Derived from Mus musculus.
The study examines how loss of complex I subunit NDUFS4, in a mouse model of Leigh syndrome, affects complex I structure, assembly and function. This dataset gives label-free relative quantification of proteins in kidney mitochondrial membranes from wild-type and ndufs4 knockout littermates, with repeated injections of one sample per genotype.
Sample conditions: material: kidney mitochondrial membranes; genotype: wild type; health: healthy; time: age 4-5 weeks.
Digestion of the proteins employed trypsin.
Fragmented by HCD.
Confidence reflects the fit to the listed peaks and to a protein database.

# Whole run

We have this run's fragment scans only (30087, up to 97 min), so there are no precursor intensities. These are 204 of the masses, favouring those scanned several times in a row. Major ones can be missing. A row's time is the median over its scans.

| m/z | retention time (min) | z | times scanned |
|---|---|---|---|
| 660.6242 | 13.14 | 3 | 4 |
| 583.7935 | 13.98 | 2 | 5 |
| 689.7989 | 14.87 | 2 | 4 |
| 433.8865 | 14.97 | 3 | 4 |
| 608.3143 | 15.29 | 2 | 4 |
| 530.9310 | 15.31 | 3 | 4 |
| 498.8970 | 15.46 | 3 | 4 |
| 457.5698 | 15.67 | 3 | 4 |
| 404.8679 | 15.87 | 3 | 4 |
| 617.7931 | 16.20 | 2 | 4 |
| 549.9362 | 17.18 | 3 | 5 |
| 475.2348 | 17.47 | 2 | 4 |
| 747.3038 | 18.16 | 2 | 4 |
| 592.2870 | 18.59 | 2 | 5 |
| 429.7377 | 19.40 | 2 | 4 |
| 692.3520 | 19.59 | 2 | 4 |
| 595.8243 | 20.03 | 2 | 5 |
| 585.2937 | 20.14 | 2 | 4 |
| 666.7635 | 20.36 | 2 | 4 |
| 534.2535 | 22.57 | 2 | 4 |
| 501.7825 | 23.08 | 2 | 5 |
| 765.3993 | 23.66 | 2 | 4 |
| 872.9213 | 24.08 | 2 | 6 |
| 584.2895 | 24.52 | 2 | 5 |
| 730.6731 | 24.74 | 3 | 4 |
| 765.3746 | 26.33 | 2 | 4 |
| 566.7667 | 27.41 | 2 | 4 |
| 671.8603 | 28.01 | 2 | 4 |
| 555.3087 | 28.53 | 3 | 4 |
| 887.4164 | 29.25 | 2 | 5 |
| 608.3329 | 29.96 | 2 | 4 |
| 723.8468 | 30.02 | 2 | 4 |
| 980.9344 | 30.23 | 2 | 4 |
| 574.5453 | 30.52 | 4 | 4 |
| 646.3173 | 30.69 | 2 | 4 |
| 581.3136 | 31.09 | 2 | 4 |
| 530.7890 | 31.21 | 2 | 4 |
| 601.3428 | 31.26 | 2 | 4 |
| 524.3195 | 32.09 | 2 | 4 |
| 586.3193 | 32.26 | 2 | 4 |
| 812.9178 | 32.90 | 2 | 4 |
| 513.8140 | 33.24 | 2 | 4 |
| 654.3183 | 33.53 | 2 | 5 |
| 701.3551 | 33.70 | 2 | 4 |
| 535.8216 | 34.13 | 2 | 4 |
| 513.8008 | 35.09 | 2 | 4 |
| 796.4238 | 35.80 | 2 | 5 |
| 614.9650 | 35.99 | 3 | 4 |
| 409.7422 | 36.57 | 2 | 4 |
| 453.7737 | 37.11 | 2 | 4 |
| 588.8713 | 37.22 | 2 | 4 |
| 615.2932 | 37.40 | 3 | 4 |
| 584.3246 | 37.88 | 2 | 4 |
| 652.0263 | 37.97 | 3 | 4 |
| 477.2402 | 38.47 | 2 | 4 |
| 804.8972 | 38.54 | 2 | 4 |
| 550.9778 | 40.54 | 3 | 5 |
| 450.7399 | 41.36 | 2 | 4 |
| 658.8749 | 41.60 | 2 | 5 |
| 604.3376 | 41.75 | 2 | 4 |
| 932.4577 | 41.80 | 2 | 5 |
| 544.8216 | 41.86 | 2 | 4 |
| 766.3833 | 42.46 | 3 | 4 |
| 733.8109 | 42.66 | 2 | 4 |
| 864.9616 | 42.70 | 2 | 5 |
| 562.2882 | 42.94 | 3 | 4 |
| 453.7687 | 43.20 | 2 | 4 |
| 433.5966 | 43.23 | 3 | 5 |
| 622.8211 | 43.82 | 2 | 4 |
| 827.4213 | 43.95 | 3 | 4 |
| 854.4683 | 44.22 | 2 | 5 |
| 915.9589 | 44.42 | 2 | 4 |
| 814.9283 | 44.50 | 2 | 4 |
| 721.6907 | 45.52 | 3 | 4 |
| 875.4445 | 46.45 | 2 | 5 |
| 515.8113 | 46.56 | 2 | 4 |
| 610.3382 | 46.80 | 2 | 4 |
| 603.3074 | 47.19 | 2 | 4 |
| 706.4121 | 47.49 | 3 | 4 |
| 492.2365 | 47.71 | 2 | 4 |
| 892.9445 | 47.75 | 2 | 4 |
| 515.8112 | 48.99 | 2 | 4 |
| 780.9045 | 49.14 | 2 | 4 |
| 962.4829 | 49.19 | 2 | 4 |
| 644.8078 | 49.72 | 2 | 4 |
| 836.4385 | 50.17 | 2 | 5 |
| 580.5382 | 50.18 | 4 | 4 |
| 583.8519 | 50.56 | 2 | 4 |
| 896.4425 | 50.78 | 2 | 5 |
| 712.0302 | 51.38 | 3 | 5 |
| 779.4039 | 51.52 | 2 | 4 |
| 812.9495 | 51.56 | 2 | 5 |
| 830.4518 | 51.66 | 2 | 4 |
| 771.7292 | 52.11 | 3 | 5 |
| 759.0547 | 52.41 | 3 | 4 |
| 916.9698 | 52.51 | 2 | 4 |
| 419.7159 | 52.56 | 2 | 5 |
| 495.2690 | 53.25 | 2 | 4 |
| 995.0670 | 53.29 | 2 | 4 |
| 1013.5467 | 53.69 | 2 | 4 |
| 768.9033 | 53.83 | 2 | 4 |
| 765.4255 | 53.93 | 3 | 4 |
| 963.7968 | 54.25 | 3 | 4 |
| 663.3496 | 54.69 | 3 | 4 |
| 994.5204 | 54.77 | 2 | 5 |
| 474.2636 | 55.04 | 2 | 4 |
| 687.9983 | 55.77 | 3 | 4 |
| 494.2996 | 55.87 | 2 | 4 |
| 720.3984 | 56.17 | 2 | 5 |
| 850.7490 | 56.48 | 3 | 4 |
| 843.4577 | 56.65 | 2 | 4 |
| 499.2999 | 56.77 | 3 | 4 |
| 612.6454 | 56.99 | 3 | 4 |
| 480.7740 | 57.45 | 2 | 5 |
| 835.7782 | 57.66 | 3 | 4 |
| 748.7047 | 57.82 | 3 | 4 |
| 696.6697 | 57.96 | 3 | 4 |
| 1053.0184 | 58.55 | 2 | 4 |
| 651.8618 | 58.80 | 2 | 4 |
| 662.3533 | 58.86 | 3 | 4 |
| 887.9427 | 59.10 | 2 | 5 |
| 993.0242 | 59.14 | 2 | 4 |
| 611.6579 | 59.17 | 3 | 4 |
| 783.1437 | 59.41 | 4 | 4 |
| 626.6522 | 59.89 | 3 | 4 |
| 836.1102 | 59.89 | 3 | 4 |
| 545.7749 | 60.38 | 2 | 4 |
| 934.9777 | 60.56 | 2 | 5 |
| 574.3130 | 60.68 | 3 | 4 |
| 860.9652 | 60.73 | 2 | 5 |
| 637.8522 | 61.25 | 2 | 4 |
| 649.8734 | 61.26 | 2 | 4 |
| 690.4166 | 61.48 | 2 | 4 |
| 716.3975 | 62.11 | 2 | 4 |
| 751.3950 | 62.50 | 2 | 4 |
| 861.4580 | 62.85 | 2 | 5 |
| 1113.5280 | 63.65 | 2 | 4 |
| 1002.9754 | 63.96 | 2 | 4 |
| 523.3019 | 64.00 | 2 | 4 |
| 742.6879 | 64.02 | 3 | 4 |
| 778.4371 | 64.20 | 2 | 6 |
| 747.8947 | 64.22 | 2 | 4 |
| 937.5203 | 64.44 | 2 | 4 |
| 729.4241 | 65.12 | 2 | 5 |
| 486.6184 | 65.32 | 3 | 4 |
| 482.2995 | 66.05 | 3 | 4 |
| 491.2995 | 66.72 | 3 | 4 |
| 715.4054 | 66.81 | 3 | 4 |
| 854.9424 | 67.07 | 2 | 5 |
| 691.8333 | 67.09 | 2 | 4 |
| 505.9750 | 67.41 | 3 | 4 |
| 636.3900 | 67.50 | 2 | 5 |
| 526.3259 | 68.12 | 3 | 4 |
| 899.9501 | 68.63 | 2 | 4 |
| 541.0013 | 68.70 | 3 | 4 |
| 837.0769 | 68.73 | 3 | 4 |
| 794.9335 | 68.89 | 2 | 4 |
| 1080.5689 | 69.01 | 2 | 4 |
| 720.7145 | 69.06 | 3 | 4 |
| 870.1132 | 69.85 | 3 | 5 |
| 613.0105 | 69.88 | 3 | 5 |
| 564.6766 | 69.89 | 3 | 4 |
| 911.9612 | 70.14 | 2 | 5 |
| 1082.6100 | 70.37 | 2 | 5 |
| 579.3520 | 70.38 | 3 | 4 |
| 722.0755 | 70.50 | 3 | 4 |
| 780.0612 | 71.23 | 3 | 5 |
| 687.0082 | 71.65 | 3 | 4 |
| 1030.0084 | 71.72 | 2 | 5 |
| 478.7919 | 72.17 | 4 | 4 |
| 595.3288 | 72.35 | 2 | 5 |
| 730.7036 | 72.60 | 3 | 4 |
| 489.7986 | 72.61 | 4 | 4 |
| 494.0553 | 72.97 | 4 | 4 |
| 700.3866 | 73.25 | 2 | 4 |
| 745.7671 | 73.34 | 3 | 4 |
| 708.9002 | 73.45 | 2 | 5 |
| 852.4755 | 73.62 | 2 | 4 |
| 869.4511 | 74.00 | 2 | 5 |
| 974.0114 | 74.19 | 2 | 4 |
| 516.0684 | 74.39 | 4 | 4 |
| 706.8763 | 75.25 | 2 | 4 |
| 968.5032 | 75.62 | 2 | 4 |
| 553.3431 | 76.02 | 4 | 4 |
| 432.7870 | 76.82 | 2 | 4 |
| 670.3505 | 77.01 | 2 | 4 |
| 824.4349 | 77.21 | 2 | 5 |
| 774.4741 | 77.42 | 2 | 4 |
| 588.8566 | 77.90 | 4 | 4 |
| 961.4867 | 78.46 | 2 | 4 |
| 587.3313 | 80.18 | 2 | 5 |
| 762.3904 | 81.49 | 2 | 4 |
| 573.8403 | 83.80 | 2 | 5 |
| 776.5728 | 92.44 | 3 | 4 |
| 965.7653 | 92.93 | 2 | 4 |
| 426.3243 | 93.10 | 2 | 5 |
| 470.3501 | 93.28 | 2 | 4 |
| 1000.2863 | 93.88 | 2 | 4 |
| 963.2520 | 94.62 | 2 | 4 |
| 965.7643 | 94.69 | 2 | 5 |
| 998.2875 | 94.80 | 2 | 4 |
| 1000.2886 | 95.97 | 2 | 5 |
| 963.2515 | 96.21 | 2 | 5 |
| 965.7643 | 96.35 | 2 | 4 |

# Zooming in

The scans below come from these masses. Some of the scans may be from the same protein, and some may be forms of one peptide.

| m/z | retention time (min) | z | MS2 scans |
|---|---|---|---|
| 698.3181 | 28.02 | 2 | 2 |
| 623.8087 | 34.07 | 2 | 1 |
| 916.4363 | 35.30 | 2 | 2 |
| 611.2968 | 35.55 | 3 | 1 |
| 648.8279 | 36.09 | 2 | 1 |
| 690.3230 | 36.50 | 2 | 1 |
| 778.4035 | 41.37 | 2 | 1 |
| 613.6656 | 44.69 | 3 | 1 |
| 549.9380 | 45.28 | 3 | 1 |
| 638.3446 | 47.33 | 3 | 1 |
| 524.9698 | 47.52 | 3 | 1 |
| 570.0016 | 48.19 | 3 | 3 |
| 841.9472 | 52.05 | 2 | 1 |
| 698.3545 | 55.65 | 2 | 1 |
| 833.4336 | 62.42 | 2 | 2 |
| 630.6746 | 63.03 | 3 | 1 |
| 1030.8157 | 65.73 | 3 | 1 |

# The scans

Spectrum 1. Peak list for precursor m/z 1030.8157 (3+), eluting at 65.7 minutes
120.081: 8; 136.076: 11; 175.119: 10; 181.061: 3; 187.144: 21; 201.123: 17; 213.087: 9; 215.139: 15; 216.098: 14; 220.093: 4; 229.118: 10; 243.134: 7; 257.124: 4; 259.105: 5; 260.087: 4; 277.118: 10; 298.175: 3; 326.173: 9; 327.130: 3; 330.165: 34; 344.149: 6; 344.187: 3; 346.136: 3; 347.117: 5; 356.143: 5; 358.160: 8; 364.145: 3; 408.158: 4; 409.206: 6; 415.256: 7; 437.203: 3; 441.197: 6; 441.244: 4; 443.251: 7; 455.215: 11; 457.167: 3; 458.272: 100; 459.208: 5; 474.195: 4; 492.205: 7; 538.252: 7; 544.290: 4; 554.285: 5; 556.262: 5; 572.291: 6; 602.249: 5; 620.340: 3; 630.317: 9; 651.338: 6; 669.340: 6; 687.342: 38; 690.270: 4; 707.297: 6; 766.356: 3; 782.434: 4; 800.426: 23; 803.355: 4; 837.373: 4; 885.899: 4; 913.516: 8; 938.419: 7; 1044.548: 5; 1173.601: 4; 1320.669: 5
Top candidate: IEDSSPHATPEEYSQVFEMLLGGDPSVR (90%)
Protein: Peroxisomal carnitine O-octanoyltransferase (Crot, Q9DC50)
Labelled peaks: 120.081 -> Imm-F, 136.076 -> Imm-Y, 175.119 -> y1, 213.087 -> internal DP, 215.139 -> a2, 216.098 -> internal SQ, 243.134 -> b2, 277.118 -> internal FE, 327.130 -> internal GGDP, 330.165 -> a3, 356.143 -> internal PEE, 358.160 -> b3, 408.158 -> internal FEM, 441.244 -> y4-NH3, 458.272 -> y4, 630.317 -> y6, 687.342 -> y7, 800.426 -> y8, 837.373 -> b8, 885.899 -> b16^2, 913.516 -> y9, 938.419 -> b9, 1044.548 -> y10, 1173.601 -> y11, 1320.669 -> y12

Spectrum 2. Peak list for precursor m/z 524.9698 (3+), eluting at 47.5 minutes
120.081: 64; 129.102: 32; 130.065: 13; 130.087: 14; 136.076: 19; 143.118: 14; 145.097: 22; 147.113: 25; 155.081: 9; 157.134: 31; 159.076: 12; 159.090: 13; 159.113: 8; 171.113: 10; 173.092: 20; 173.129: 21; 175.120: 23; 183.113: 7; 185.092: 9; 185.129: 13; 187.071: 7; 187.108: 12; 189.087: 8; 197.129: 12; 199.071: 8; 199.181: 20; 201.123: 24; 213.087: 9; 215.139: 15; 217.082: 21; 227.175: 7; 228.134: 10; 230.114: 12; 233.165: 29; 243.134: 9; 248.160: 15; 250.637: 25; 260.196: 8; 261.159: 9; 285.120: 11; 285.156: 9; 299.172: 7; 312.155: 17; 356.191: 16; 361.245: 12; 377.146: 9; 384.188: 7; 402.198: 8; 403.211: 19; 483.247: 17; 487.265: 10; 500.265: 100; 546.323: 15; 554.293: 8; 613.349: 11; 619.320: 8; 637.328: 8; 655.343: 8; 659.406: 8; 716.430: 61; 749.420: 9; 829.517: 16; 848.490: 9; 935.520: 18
Top candidate: ATTGAVATALGLNALTK (99%)
Protein: Sideroflexin-1 (Sfxn1, Q99JR1)
Labelled peaks: 129.102 -> y1-H2O, 130.087 -> y1-NH3, 145.097 -> a2, 147.113 -> y1, 155.081 -> b2-H2O, 173.092 -> b2, 228.134 -> internal GAV, 230.114 -> internal TGA, 248.160 -> y2, 285.156 -> internal GLN, 299.172 -> internal LNA, 356.191 -> internal GLNA, 361.245 -> y3, 384.188 -> b5-H2O, 402.198 -> b5, 546.323 -> y5, 554.293 -> b7-H2O, 655.343 -> b8-H2O, 659.406 -> y6, 716.430 -> y7, 829.517 -> y8

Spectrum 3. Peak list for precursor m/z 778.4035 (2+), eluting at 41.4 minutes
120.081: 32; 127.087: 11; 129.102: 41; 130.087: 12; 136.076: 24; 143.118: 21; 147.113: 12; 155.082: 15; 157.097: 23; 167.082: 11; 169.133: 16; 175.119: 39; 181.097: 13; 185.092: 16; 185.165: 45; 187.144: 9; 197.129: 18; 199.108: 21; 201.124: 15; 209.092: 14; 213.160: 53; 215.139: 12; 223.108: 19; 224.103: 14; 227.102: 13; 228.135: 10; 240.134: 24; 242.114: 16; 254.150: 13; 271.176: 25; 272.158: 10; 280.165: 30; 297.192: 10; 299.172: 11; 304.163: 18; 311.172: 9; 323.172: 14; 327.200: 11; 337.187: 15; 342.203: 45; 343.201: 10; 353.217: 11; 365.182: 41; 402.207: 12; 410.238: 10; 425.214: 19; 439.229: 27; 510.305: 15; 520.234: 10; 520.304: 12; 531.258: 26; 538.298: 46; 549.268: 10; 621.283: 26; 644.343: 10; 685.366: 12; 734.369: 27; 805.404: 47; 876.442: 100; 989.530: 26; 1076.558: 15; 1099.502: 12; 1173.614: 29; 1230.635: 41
Top candidate: EPVGPSIAALTSEER (99%)
Protein: Peroxisomal carnitine O-octanoyltransferase (Crot, Q9DC50)
Labelled peaks: 175.119 -> y1, 199.108 -> a2, 209.092 -> b2-H2O, 224.103 -> internal GPS-H2O, 227.102 -> b2, 242.114 -> internal GPS, 254.150 -> internal PVG, 304.163 -> y2, 343.201 -> internal SIAA, 365.182 -> b4-H2O, 520.234 -> y4, 549.268 -> b6-H2O, 621.283 -> y5, 734.369 -> y6, 805.404 -> y7, 876.442 -> y8, 989.530 -> y9, 1076.558 -> y10, 1173.614 -> y11, 1230.635 -> y12

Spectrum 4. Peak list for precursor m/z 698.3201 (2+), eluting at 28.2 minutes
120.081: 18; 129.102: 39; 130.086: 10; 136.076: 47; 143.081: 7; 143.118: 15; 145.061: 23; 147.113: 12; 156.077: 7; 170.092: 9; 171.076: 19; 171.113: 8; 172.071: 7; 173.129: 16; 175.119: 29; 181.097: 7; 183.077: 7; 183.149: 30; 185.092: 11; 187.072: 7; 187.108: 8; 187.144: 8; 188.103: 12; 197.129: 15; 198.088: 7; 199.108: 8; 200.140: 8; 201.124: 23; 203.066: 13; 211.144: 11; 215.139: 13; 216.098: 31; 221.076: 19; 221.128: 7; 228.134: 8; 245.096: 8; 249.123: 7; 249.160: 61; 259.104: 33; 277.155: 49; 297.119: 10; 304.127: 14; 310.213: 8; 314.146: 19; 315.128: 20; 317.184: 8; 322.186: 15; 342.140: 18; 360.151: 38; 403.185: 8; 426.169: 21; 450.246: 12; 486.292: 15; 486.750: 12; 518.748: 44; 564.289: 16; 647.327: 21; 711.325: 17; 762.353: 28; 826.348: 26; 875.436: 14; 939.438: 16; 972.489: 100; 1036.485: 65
Top candidate: SGNTPLDM(+15.99)NQFR (99%)
Protein: Peroxisomal carnitine O-octanoyltransferase (Crot, Q9DC50)
Labelled peaks: 120.081 -> Imm-F, 145.061 -> b2, 175.119 -> y1, 259.104 -> b3, 322.186 -> y2, 342.140 -> b4-H2O, 360.151 -> b4, 450.246 -> y3, 486.750 -> y8-CH4SO^2, 518.748 -> y8^2, 564.289 -> y4, 647.327 -> y5-CH4SO, 711.325 -> y5, 762.353 -> y6-CH4SO, 826.348 -> y6, 875.436 -> y7-CH4SO, 939.438 -> y7, 972.489 -> y8-CH4SO, 1036.485 -> y8

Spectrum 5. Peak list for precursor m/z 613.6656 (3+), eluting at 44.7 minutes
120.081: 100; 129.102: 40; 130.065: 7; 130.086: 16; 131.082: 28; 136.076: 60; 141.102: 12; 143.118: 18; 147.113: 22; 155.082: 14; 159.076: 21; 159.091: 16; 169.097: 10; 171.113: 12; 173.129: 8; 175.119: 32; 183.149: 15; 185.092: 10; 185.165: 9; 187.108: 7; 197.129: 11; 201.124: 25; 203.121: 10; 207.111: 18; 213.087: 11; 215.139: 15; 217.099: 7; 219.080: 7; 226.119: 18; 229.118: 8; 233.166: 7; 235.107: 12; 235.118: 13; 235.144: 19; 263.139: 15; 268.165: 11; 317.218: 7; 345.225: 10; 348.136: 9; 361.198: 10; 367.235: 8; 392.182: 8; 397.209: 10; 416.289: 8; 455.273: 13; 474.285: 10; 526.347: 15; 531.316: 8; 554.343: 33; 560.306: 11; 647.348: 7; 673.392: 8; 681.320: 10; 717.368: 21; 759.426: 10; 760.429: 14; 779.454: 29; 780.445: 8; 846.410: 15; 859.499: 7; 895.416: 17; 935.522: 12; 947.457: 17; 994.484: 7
Top candidate: RQGIVPAGLTENELWR (99%)
Protein: Sideroflexin-1 (Sfxn1, Q99JR1)
Labelled peaks: 159.091 -> Imm-W, 175.119 -> y1, 361.198 -> y2, 455.273 -> b4, 474.285 -> y3, 526.347 -> a5, 554.343 -> b5, 717.368 -> y5, 779.454 -> b8, 846.410 -> y6, 947.457 -> y7

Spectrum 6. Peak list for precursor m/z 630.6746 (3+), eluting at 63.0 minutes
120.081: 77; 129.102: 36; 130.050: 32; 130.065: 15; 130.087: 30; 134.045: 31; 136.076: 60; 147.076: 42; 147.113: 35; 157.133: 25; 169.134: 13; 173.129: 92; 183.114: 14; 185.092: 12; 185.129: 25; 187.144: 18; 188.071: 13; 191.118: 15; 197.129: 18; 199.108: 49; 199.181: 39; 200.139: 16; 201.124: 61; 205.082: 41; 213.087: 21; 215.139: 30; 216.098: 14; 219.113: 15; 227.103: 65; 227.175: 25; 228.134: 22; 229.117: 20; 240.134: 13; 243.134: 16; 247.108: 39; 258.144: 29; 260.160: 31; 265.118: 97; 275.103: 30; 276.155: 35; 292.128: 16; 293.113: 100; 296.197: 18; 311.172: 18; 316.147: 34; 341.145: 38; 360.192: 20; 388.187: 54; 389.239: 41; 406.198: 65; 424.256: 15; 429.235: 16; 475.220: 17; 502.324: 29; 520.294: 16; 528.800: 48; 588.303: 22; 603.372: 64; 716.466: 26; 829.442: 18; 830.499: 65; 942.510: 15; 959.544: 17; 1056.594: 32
Top candidate: EYLISLDPENLTLLEK (99%)
Protein: Peroxisomal carnitine O-octanoyltransferase (Crot, Q9DC50)
Labelled peaks: 129.102 -> y1-H2O, 130.087 -> y1-NH3, 136.076 -> Imm-Y, 147.113 -> y1, 173.129 -> internal IS-CO, 183.114 -> internal IS-H2O, 185.092 -> internal DP-CO, 187.144 -> internal LT-CO, 197.129 -> internal LT-H2O, 199.108 -> internal PE-CO, 199.181 -> internal LI-CO, 200.139 -> internal NL-CO, 201.124 -> internal IS, 213.087 -> internal DP, 215.139 -> internal LT, 227.103 -> internal PE, 227.175 -> internal LI, 228.134 -> internal NL, 229.117 -> internal LD, 243.134 -> internal LE, 258.144 -> y2-H2O, 265.118 -> a2, 275.103 -> b2-H2O, 276.155 -> y2, 293.113 -> b2, 341.145 -> internal PEN, 388.187 -> b3-H2O, 389.239 -> y3, 406.198 -> b3, 429.235 -> internal ISLD, 502.324 -> y4, 528.800 -> y9^2, 588.303 -> b5-H2O, 603.372 -> y5, 830.499 -> y7, 942.510 -> y8-NH3, 959.544 -> y8, 1056.594 -> y9

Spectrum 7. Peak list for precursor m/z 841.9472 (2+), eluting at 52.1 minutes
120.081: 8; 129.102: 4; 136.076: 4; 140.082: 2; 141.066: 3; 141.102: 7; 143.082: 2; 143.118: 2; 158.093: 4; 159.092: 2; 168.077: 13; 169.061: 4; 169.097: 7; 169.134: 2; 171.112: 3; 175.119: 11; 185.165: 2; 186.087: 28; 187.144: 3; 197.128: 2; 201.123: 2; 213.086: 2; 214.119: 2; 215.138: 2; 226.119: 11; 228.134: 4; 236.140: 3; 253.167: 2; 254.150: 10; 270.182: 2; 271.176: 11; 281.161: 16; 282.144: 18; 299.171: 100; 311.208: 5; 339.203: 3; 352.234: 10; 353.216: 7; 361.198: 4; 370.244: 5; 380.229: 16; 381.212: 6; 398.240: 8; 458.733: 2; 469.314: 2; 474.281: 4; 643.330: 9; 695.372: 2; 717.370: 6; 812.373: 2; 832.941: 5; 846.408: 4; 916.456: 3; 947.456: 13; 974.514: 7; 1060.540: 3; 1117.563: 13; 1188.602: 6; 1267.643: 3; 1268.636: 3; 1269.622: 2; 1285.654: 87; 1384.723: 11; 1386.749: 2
Relative to scan 5, this peptide measures about 156.10 Da lighter. Recurring here: that scan's y1, y2, y3, y5, y6 and y7. Moved by the same mass: scan 5's b4 to 299.171 (b3 here), b5 to 398.240 (b4 here).
Top candidate: QGIVPAGLTENELWR (99%)
Protein: Sideroflexin-1 (Sfxn1, Q99JR1)
Labelled peaks: 141.102 -> internal PA-CO, 143.118 -> internal GI-CO, 158.093 -> a2, 159.092 -> Imm-W, 168.077 -> b2-H2O, 169.061 -> b2-NH3, 169.097 -> internal PA, 169.134 -> internal VP-CO, 171.112 -> internal GI, 175.119 -> y1, 186.087 -> b2, 187.144 -> internal LT-CO, 197.128 -> internal VP, 215.138 -> internal LT, 226.119 -> internal PAG, 270.182 -> internal GIV, 271.176 -> a3, 281.161 -> b3-H2O, 282.144 -> b3-NH3, 299.171 -> b3, 339.203 -> internal PAGL, 361.198 -> y2, 370.244 -> a4, 380.229 -> b4-H2O, 381.212 -> b4-NH3, 398.240 -> b4, 474.281 -> y3, 643.330 -> y11^2, 717.370 -> y5, 832.941 -> parent-H2O^2, 846.408 -> y6, 947.456 -> y7, 1060.540 -> y8, 1117.563 -> y9, 1188.602 -> y10, 1267.643 -> y11-H2O, 1268.636 -> y11-NH3, 1285.654 -> y11, 1384.723 -> y12

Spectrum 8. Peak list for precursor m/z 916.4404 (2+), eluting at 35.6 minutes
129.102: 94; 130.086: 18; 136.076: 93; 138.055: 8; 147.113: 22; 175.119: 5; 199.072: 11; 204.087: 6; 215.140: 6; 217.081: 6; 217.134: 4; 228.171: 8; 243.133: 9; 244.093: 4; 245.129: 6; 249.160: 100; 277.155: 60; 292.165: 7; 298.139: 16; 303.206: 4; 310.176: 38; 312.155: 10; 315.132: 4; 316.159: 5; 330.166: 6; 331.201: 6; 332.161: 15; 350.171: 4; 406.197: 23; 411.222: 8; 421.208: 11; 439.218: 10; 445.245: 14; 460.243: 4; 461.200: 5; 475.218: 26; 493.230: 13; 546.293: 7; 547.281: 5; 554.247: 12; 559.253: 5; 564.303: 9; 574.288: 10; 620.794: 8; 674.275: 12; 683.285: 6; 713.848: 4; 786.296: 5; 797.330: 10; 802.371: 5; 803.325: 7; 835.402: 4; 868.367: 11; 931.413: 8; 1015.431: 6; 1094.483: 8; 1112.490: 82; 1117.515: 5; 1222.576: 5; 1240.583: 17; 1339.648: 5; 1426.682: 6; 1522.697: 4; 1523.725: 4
Top candidate: YLESVKPFANEDEYK (99%)
Protein: Peroxisomal carnitine O-octanoyltransferase (Crot, Q9DC50)
Labelled peaks: 129.102 -> y1-H2O, 130.086 -> y1-NH3, 136.076 -> Imm-Y, 147.113 -> y1, 199.072 -> internal ES-H2O, 215.140 -> internal LE-CO, 217.081 -> internal ES, 217.134 -> internal PF-CO, 228.171 -> internal VK, 243.133 -> internal LE, 244.093 -> internal NE, 245.129 -> internal PF, 249.160 -> a2, 277.155 -> b2, 292.165 -> y2-H2O, 310.176 -> y2, 312.155 -> internal LES-H2O, 315.132 -> internal ANE, 330.166 -> internal LES, 406.197 -> b3, 421.208 -> y3-H2O, 439.218 -> y3, 475.218 -> b4-H2O, 493.230 -> b4, 554.247 -> y4, 559.253 -> internal PFANE, 574.288 -> b5-H2O, 620.794 -> y10^2, 674.275 -> internal PFANED, 683.285 -> y5, 713.848 -> y12^2, 797.330 -> y6, 868.367 -> y7, 1015.431 -> y8, 1094.483 -> y9-H2O, 1112.490 -> y9, 1222.576 -> y10-H2O, 1240.583 -> y10, 1339.648 -> y11, 1426.682 -> y12, 1522.697 -> b13

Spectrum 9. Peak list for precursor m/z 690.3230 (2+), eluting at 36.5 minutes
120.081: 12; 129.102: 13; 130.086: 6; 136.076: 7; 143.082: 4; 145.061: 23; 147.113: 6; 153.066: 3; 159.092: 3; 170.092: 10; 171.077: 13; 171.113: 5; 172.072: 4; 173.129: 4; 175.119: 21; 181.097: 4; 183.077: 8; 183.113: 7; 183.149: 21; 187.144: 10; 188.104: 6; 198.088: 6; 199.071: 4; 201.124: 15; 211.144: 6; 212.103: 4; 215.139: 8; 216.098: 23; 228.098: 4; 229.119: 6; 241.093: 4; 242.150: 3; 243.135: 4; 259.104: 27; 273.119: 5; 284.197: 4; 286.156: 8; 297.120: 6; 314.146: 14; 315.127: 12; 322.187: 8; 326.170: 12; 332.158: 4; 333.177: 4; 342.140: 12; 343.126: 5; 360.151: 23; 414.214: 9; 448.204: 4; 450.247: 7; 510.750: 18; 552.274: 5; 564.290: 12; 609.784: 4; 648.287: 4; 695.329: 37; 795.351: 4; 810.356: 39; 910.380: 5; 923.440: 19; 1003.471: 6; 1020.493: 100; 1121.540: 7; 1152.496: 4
Relative to scan 4, this peptide measures about 15.99 Da lighter. Recurring here: that scan's b2, b3, b4, y1, y2, y3 and y4. Moved by the same mass, divided by the ion's charge: that scan's y5 to 695.329, y6 to 810.356, y7 to 923.440, y8 to 1020.493, y8^2 to 510.750.
Top candidate: SGNTPLDMNQFR (99%)
Protein: Peroxisomal carnitine O-octanoyltransferase (Crot, Q9DC50)
Labelled peaks: 120.081 -> Imm-F, 145.061 -> b2, 172.072 -> internal GN, 175.119 -> y1, 183.149 -> internal PL-CO, 188.104 -> internal NT-CO, 198.088 -> internal NT-H2O, 201.124 -> internal LD-CO, 211.144 -> internal PL, 216.098 -> internal NT, 229.119 -> internal LD, 241.093 -> b3-H2O, 259.104 -> b3, 273.119 -> internal GNT, 322.187 -> y2, 326.170 -> internal PLD, 332.158 -> a4, 342.140 -> b4-H2O, 343.126 -> b4-NH3, 360.151 -> b4, 450.247 -> y3, 510.750 -> y8^2, 552.274 -> b6-H2O, 564.290 -> y4, 609.784 -> y10-NH3^2, 695.329 -> y5, 810.356 -> y6, 923.440 -> y7, 1003.471 -> y8-NH3, 1020.493 -> y8, 1121.540 -> y9

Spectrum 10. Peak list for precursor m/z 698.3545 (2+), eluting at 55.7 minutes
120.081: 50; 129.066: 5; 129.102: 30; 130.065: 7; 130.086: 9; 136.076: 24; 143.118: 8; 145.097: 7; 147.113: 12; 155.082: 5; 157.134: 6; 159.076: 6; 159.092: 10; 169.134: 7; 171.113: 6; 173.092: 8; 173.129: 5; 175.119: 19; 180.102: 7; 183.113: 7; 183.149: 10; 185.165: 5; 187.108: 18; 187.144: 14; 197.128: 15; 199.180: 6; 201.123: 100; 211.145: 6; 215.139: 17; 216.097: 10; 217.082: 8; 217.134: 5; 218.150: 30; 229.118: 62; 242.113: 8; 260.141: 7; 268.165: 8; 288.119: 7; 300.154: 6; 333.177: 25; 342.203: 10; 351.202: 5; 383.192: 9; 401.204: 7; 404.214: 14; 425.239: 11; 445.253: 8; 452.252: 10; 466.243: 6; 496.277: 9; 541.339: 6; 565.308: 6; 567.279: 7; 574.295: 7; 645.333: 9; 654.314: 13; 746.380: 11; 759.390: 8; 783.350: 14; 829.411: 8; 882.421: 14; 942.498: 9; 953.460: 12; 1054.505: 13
Top candidate: DLLTAVESYAN(+0.98)AK (99%)
Protein: Kynurenine 3-monooxygenase (Kmo, Q91WN4)
Labelled peaks: 129.102 -> y1-H2O, 130.086 -> y1-NH3, 136.076 -> Imm-Y, 143.118 -> internal AV-CO, 145.097 -> internal TA-CO, 147.113 -> y1, 155.082 -> internal TA-H2O, 171.113 -> internal AV, 173.092 -> internal TA, 187.144 -> internal LT-CO, 197.128 -> internal LT-H2O, 201.123 -> a2, 215.139 -> internal LT, 217.082 -> internal ES, 218.150 -> y2, 229.118 -> b2, 300.154 -> internal AVE, 333.177 -> y3, 342.203 -> b3, 401.204 -> internal TAVE, 404.214 -> y4, 425.239 -> b4-H2O, 496.277 -> b5-H2O, 567.279 -> y5, 654.314 -> y6, 783.350 -> y7, 882.421 -> y8, 953.460 -> y9, 1054.505 -> y10

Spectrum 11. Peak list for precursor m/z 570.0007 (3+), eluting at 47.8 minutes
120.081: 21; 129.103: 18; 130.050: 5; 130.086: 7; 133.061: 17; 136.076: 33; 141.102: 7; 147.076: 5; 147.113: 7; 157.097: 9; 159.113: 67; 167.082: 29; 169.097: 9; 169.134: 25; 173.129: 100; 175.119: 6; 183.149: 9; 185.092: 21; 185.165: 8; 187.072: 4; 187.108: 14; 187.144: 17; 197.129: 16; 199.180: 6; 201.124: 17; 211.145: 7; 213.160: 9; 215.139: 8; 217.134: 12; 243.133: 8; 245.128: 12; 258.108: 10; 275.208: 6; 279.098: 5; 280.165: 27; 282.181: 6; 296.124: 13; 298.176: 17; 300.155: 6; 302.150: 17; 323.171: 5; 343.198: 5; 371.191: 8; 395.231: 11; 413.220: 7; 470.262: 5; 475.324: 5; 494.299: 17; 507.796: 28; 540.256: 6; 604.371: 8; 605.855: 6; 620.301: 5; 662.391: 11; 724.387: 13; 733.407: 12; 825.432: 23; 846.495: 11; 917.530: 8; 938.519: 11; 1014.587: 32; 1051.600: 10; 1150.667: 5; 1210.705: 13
Top candidate: SLPSLPVPALEESLKK (99%)
Protein: Peroxisomal carnitine O-octanoyltransferase (Crot, Q9DC50)
Labelled peaks: 129.103 -> y1-H2O, 130.086 -> y1-NH3, 147.113 -> y1, 173.129 -> a2, 201.124 -> b2, 275.208 -> y2, 280.165 -> b3-H2O, 282.181 -> internal PAL, 298.176 -> b3, 395.231 -> internal PSLP, 475.324 -> y4, 494.299 -> internal PSLPV, 507.796 -> y9^2, 604.371 -> y5, 605.855 -> y11^2, 662.391 -> y12^2, 733.407 -> y6, 846.495 -> y7, 917.530 -> y8, 1014.587 -> y9, 1210.705 -> y11

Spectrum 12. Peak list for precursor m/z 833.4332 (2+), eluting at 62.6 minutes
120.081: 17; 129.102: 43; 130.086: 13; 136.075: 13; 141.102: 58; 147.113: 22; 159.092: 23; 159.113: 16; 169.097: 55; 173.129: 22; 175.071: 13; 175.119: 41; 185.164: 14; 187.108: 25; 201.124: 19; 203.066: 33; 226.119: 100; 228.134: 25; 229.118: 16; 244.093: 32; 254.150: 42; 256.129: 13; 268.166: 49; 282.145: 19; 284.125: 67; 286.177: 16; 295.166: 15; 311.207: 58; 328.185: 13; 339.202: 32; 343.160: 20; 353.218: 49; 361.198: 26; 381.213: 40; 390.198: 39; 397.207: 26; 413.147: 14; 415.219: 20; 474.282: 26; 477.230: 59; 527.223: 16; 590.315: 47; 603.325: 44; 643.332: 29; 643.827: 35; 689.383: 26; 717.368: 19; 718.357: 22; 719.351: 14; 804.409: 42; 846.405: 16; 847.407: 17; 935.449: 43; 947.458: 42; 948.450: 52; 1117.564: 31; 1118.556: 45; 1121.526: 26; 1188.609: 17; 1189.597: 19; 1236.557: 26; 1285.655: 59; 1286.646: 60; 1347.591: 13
Against scan 7, this peptide measures about 17.03 Da lighter. Shared peaks include that scan's y3, y5, y6, y7, y9, y10, y11 and y11^2. Moved by the same mass: scan 7's b3 to 282.145, b4 to 381.213.
Top candidate: (-17.03)-QGIVPAGLTENELWR (99%)
Protein: Sideroflexin-1 (Sfxn1, Q99JR1)
Labelled peaks: 159.092 -> Imm-W, 175.119 -> y1, 226.119 -> internal PAG, 254.150 -> a3, 268.166 -> internal VPA, 282.145 -> b3, 339.202 -> internal PAGL, 353.218 -> a4, 361.198 -> y2, 381.213 -> b4, 474.282 -> y3, 603.325 -> y4, 643.332 -> y11^2, 717.368 -> y5, 846.405 -> y6, 847.407 -> y6 iso1, 947.458 -> y7, 1117.564 -> y9, 1188.609 -> y10, 1285.655 -> y11

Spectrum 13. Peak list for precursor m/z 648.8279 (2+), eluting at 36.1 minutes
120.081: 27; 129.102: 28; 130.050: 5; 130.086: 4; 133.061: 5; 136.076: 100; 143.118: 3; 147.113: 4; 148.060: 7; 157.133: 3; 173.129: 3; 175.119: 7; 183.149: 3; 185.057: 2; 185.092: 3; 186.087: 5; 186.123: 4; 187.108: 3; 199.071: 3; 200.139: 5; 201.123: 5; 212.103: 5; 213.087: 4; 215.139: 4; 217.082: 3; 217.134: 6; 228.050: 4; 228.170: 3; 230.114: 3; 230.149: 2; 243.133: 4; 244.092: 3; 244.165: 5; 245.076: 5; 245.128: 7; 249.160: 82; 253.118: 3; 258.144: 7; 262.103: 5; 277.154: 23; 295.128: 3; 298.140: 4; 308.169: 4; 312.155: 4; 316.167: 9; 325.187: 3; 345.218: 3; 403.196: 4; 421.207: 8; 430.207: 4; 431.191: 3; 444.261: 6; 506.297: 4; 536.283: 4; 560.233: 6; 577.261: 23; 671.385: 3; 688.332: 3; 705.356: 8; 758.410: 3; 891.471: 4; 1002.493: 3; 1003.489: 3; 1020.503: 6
Relative to scan 8, this peptide measures about 535.22 Da lighter. Shared peaks include scan 8's b2. Shifted by that mass: scan 8's y5 to 148.060 (y1 here), y6 to 262.103 (y2 here), y9 to 577.261 (y5 here), y10 to 705.356 (y6 here).
Top candidate: YLESVKPFANE (99%)
Protein: Peroxisomal carnitine O-octanoyltransferase (Crot, Q9DC50)
Labelled peaks: 120.081 -> Imm-F, 130.050 -> y1-H2O, 136.076 -> Imm-Y, 148.060 -> y1, 186.087 -> internal AN, 187.108 -> internal SV, 199.071 -> internal ES-H2O, 215.139 -> internal LE-CO, 217.082 -> internal ES, 217.134 -> internal PF-CO, 228.170 -> internal VK, 243.133 -> internal LE, 244.092 -> y2-H2O, 245.076 -> y2-NH3, 245.128 -> internal PF, 249.160 -> a2, 262.103 -> y2, 277.154 -> b2, 316.167 -> internal PFA, 430.207 -> internal PFAN, 444.261 -> internal KPFA, 560.233 -> y5-NH3, 577.261 -> y5, 688.332 -> y6-NH3, 705.356 -> y6, 1002.493 -> y9-H2O, 1003.489 -> y9-H2O iso1, 1020.503 -> y9

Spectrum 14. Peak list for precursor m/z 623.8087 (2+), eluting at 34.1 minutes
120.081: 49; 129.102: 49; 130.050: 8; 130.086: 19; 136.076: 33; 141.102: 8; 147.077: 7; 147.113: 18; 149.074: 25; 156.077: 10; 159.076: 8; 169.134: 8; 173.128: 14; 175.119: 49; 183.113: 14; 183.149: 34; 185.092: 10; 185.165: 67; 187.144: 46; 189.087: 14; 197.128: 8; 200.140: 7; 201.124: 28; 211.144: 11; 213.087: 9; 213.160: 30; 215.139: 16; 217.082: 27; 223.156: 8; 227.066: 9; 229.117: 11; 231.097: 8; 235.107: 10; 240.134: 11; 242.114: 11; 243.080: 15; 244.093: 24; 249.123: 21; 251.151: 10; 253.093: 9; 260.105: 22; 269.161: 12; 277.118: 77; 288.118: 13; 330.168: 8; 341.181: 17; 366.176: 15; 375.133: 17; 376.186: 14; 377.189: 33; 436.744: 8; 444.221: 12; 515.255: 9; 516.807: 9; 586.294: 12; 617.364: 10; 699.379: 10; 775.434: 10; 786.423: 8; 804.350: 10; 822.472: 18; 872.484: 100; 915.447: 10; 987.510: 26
Top candidate: MQDPSASLLER (99%)
Protein: Peroxisomal carnitine O-octanoyltransferase (Crot, Q9DC50)
Labelled peaks: 175.119 -> y1, 243.080 -> b2-NH3, 260.105 -> b2, 375.133 -> b3, 436.744 -> y8^2, 617.364 -> y5, 775.434 -> y7, 872.484 -> y8, 987.510 -> y9

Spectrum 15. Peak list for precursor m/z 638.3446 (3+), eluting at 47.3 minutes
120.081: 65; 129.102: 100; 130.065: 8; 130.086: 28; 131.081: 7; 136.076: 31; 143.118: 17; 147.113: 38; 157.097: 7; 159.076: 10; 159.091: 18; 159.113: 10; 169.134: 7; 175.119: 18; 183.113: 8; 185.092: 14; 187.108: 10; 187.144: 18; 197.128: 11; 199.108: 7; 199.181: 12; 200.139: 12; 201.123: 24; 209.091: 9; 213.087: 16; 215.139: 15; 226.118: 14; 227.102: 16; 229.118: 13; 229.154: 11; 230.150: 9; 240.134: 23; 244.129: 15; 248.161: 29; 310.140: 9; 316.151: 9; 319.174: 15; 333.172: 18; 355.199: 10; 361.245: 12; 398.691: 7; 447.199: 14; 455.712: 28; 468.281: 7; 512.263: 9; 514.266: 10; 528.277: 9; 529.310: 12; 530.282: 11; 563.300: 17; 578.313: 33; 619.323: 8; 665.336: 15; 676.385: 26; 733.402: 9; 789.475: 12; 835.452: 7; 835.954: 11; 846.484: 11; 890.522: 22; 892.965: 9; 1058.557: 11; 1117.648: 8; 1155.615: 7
Top candidate: KN(+0.98)GGLGHMNITLLSDITK (98%)
Protein: Thioredoxin-dependent peroxide reductase, mitochondrial (Prdx3, P20108)
Labelled peaks: 129.102 -> y1-H2O, 130.086 -> y1-NH3, 147.113 -> y1, 226.118 -> b2-H2O, 227.102 -> b2-NH3, 230.150 -> y2-H2O, 244.129 -> b2, 248.161 -> y2, 316.151 -> internal LSD, 333.172 -> b7^2, 361.245 -> y3, 398.691 -> b8^2, 447.199 -> b9-NH3^2, 455.712 -> b9^2, 528.277 -> b6, 563.300 -> y5, 619.323 -> b12^2, 665.336 -> b7, 676.385 -> y6, 789.475 -> y7, 835.452 -> y16^2, 835.954 -> y16^2 iso1, 890.522 -> y8, 892.965 -> y17^2, 1117.648 -> y10

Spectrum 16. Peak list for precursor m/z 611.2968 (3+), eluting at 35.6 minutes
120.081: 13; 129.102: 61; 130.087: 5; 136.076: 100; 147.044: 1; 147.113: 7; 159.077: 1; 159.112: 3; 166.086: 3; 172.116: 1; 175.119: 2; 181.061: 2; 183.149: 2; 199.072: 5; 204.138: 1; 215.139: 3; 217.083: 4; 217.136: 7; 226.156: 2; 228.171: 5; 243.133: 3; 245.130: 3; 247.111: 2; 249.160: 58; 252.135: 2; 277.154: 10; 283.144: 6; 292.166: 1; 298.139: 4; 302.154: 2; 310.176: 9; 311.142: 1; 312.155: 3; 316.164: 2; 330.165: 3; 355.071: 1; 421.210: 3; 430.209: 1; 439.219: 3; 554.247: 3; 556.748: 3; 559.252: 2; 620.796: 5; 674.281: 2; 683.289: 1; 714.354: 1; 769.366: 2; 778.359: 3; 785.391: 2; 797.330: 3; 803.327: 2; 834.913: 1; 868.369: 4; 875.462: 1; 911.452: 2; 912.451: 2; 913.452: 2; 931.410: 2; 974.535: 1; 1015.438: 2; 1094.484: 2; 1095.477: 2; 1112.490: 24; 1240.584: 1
The same neutral mass as scan 8, in a different charge state and at about the same time. The peaks in common include that scan's y4, y5, y6, y7, y8, y9, y10 and y10^2.
Top candidate: YLESVKPFANEDEYK (99%)
Protein: Peroxisomal carnitine O-octanoyltransferase (Crot, Q9DC50)
Labelled peaks: 120.081 -> Imm-F, 129.102 -> y1-H2O, 130.087 -> y1-NH3, 136.076 -> Imm-Y, 147.113 -> y1, 199.072 -> internal ES-H2O, 215.139 -> internal LE-CO, 217.083 -> internal ES, 217.136 -> internal PF-CO, 226.156 -> internal KP, 228.171 -> internal VK, 243.133 -> internal LE, 245.130 -> internal PF, 249.160 -> a2, 277.154 -> b2, 292.166 -> y2-H2O, 310.176 -> y2, 312.155 -> internal LES-H2O, 316.164 -> internal PFA, 330.165 -> internal LES, 421.210 -> y3-H2O, 430.209 -> internal PFAN, 439.219 -> y3, 554.247 -> y4, 556.748 -> y9^2, 559.252 -> internal PFANE, 620.796 -> y10^2, 674.281 -> internal PFANED, 683.289 -> y5, 769.366 -> y13-H2O^2, 797.330 -> y6, 834.913 -> y14^2, 868.369 -> y7, 1015.438 -> y8, 1094.484 -> y9-H2O, 1112.490 -> y9, 1240.584 -> y10

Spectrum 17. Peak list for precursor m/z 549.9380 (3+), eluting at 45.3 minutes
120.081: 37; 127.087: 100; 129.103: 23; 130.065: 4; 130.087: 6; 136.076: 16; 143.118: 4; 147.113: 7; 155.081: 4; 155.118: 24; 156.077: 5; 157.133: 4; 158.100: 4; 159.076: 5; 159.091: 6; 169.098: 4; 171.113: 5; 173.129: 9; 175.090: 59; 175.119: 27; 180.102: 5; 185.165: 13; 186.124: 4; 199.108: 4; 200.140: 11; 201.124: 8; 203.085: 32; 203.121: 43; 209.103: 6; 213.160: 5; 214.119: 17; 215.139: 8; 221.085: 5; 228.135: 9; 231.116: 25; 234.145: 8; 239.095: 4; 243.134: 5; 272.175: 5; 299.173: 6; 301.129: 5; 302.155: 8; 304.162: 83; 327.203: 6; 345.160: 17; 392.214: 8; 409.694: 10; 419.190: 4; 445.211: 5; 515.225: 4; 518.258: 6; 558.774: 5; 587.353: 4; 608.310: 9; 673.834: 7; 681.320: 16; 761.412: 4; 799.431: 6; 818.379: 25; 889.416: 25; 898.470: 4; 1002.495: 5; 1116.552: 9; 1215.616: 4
Top candidate: AMVMVNIAHYVDER (99%)
Protein: Peroxisomal carnitine O-octanoyltransferase (Crot, Q9DC50)
Labelled peaks: 136.076 -> Imm-Y, 175.090 -> a2, 175.119 -> y1, 186.124 -> internal VN-CO, 200.140 -> internal NI-CO, 203.085 -> b2, 203.121 -> internal MV-CO, 209.103 -> internal AH, 214.119 -> internal VN, 228.135 -> internal NI, 231.116 -> internal MV, 299.173 -> internal NIA, 301.129 -> internal HY, 302.155 -> b3, 304.162 -> y2, 327.203 -> internal VNI, 345.160 -> internal MVN, 409.694 -> y6^2, 419.190 -> y3, 445.211 -> y7^2, 515.225 -> internal HYVD, 518.258 -> y4, 558.774 -> y9^2, 608.310 -> y10^2, 673.834 -> y11^2, 681.320 -> y5, 818.379 -> y6, 889.416 -> y7, 1002.495 -> y8, 1116.552 -> y9, 1215.616 -> y10

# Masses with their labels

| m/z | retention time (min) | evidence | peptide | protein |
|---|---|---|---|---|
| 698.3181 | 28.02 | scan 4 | SGNTPLDM(+15.99)NQFR | Crot |
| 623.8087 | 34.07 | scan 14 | MQDPSASLLER | Crot |
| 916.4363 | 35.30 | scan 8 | YLESVKPFANEDEYK | Crot |
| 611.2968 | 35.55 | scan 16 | YLESVKPFANEDEYK | Crot |
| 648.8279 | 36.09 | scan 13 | YLESVKPFANE | Crot |
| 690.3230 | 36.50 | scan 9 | SGNTPLDMNQFR | Crot |
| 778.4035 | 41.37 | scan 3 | EPVGPSIAALTSEER | Crot |
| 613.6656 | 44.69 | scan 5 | RQGIVPAGLTENELWR | Sfxn1 |
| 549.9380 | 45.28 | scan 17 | AMVMVNIAHYVDER | Crot |
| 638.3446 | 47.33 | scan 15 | KN(+0.98)GGLGHMNITLLSDITK | Prdx3 |
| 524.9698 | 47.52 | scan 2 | ATTGAVATALGLNALTK | Sfxn1 |
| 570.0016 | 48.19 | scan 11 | SLPSLPVPALEESLKK | Crot |
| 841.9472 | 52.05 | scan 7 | QGIVPAGLTENELWR | Sfxn1 |
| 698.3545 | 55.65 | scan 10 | DLLTAVESYAN(+0.98)AK | Kmo |
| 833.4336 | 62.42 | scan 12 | (-17.03)-QGIVPAGLTENELWR | Sfxn1 |
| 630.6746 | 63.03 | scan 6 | EYLISLDPENLTLLEK | Crot |
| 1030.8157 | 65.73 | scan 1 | IEDSSPHATPEEYSQVFEMLLGGDPSVR | Crot |

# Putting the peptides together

- Scans 1, 3, 4, 6, 8, 9, 11, 13, 14, 16 and 17: 9 peptides of Peroxisomal carnitine O-octanoyltransferase (Crot, Q9DC50). These scans cover residues 19-49, 149-160, 231-245, 253-268, 278-305, 332-345 and 469-479 of its 612 residues.
- Scans 2, 5, 7 and 12: 3 peptides of Sideroflexin-1 (Sfxn1, Q99JR1). These scans cover residues 55-70 and 154-170 of its 322 residues.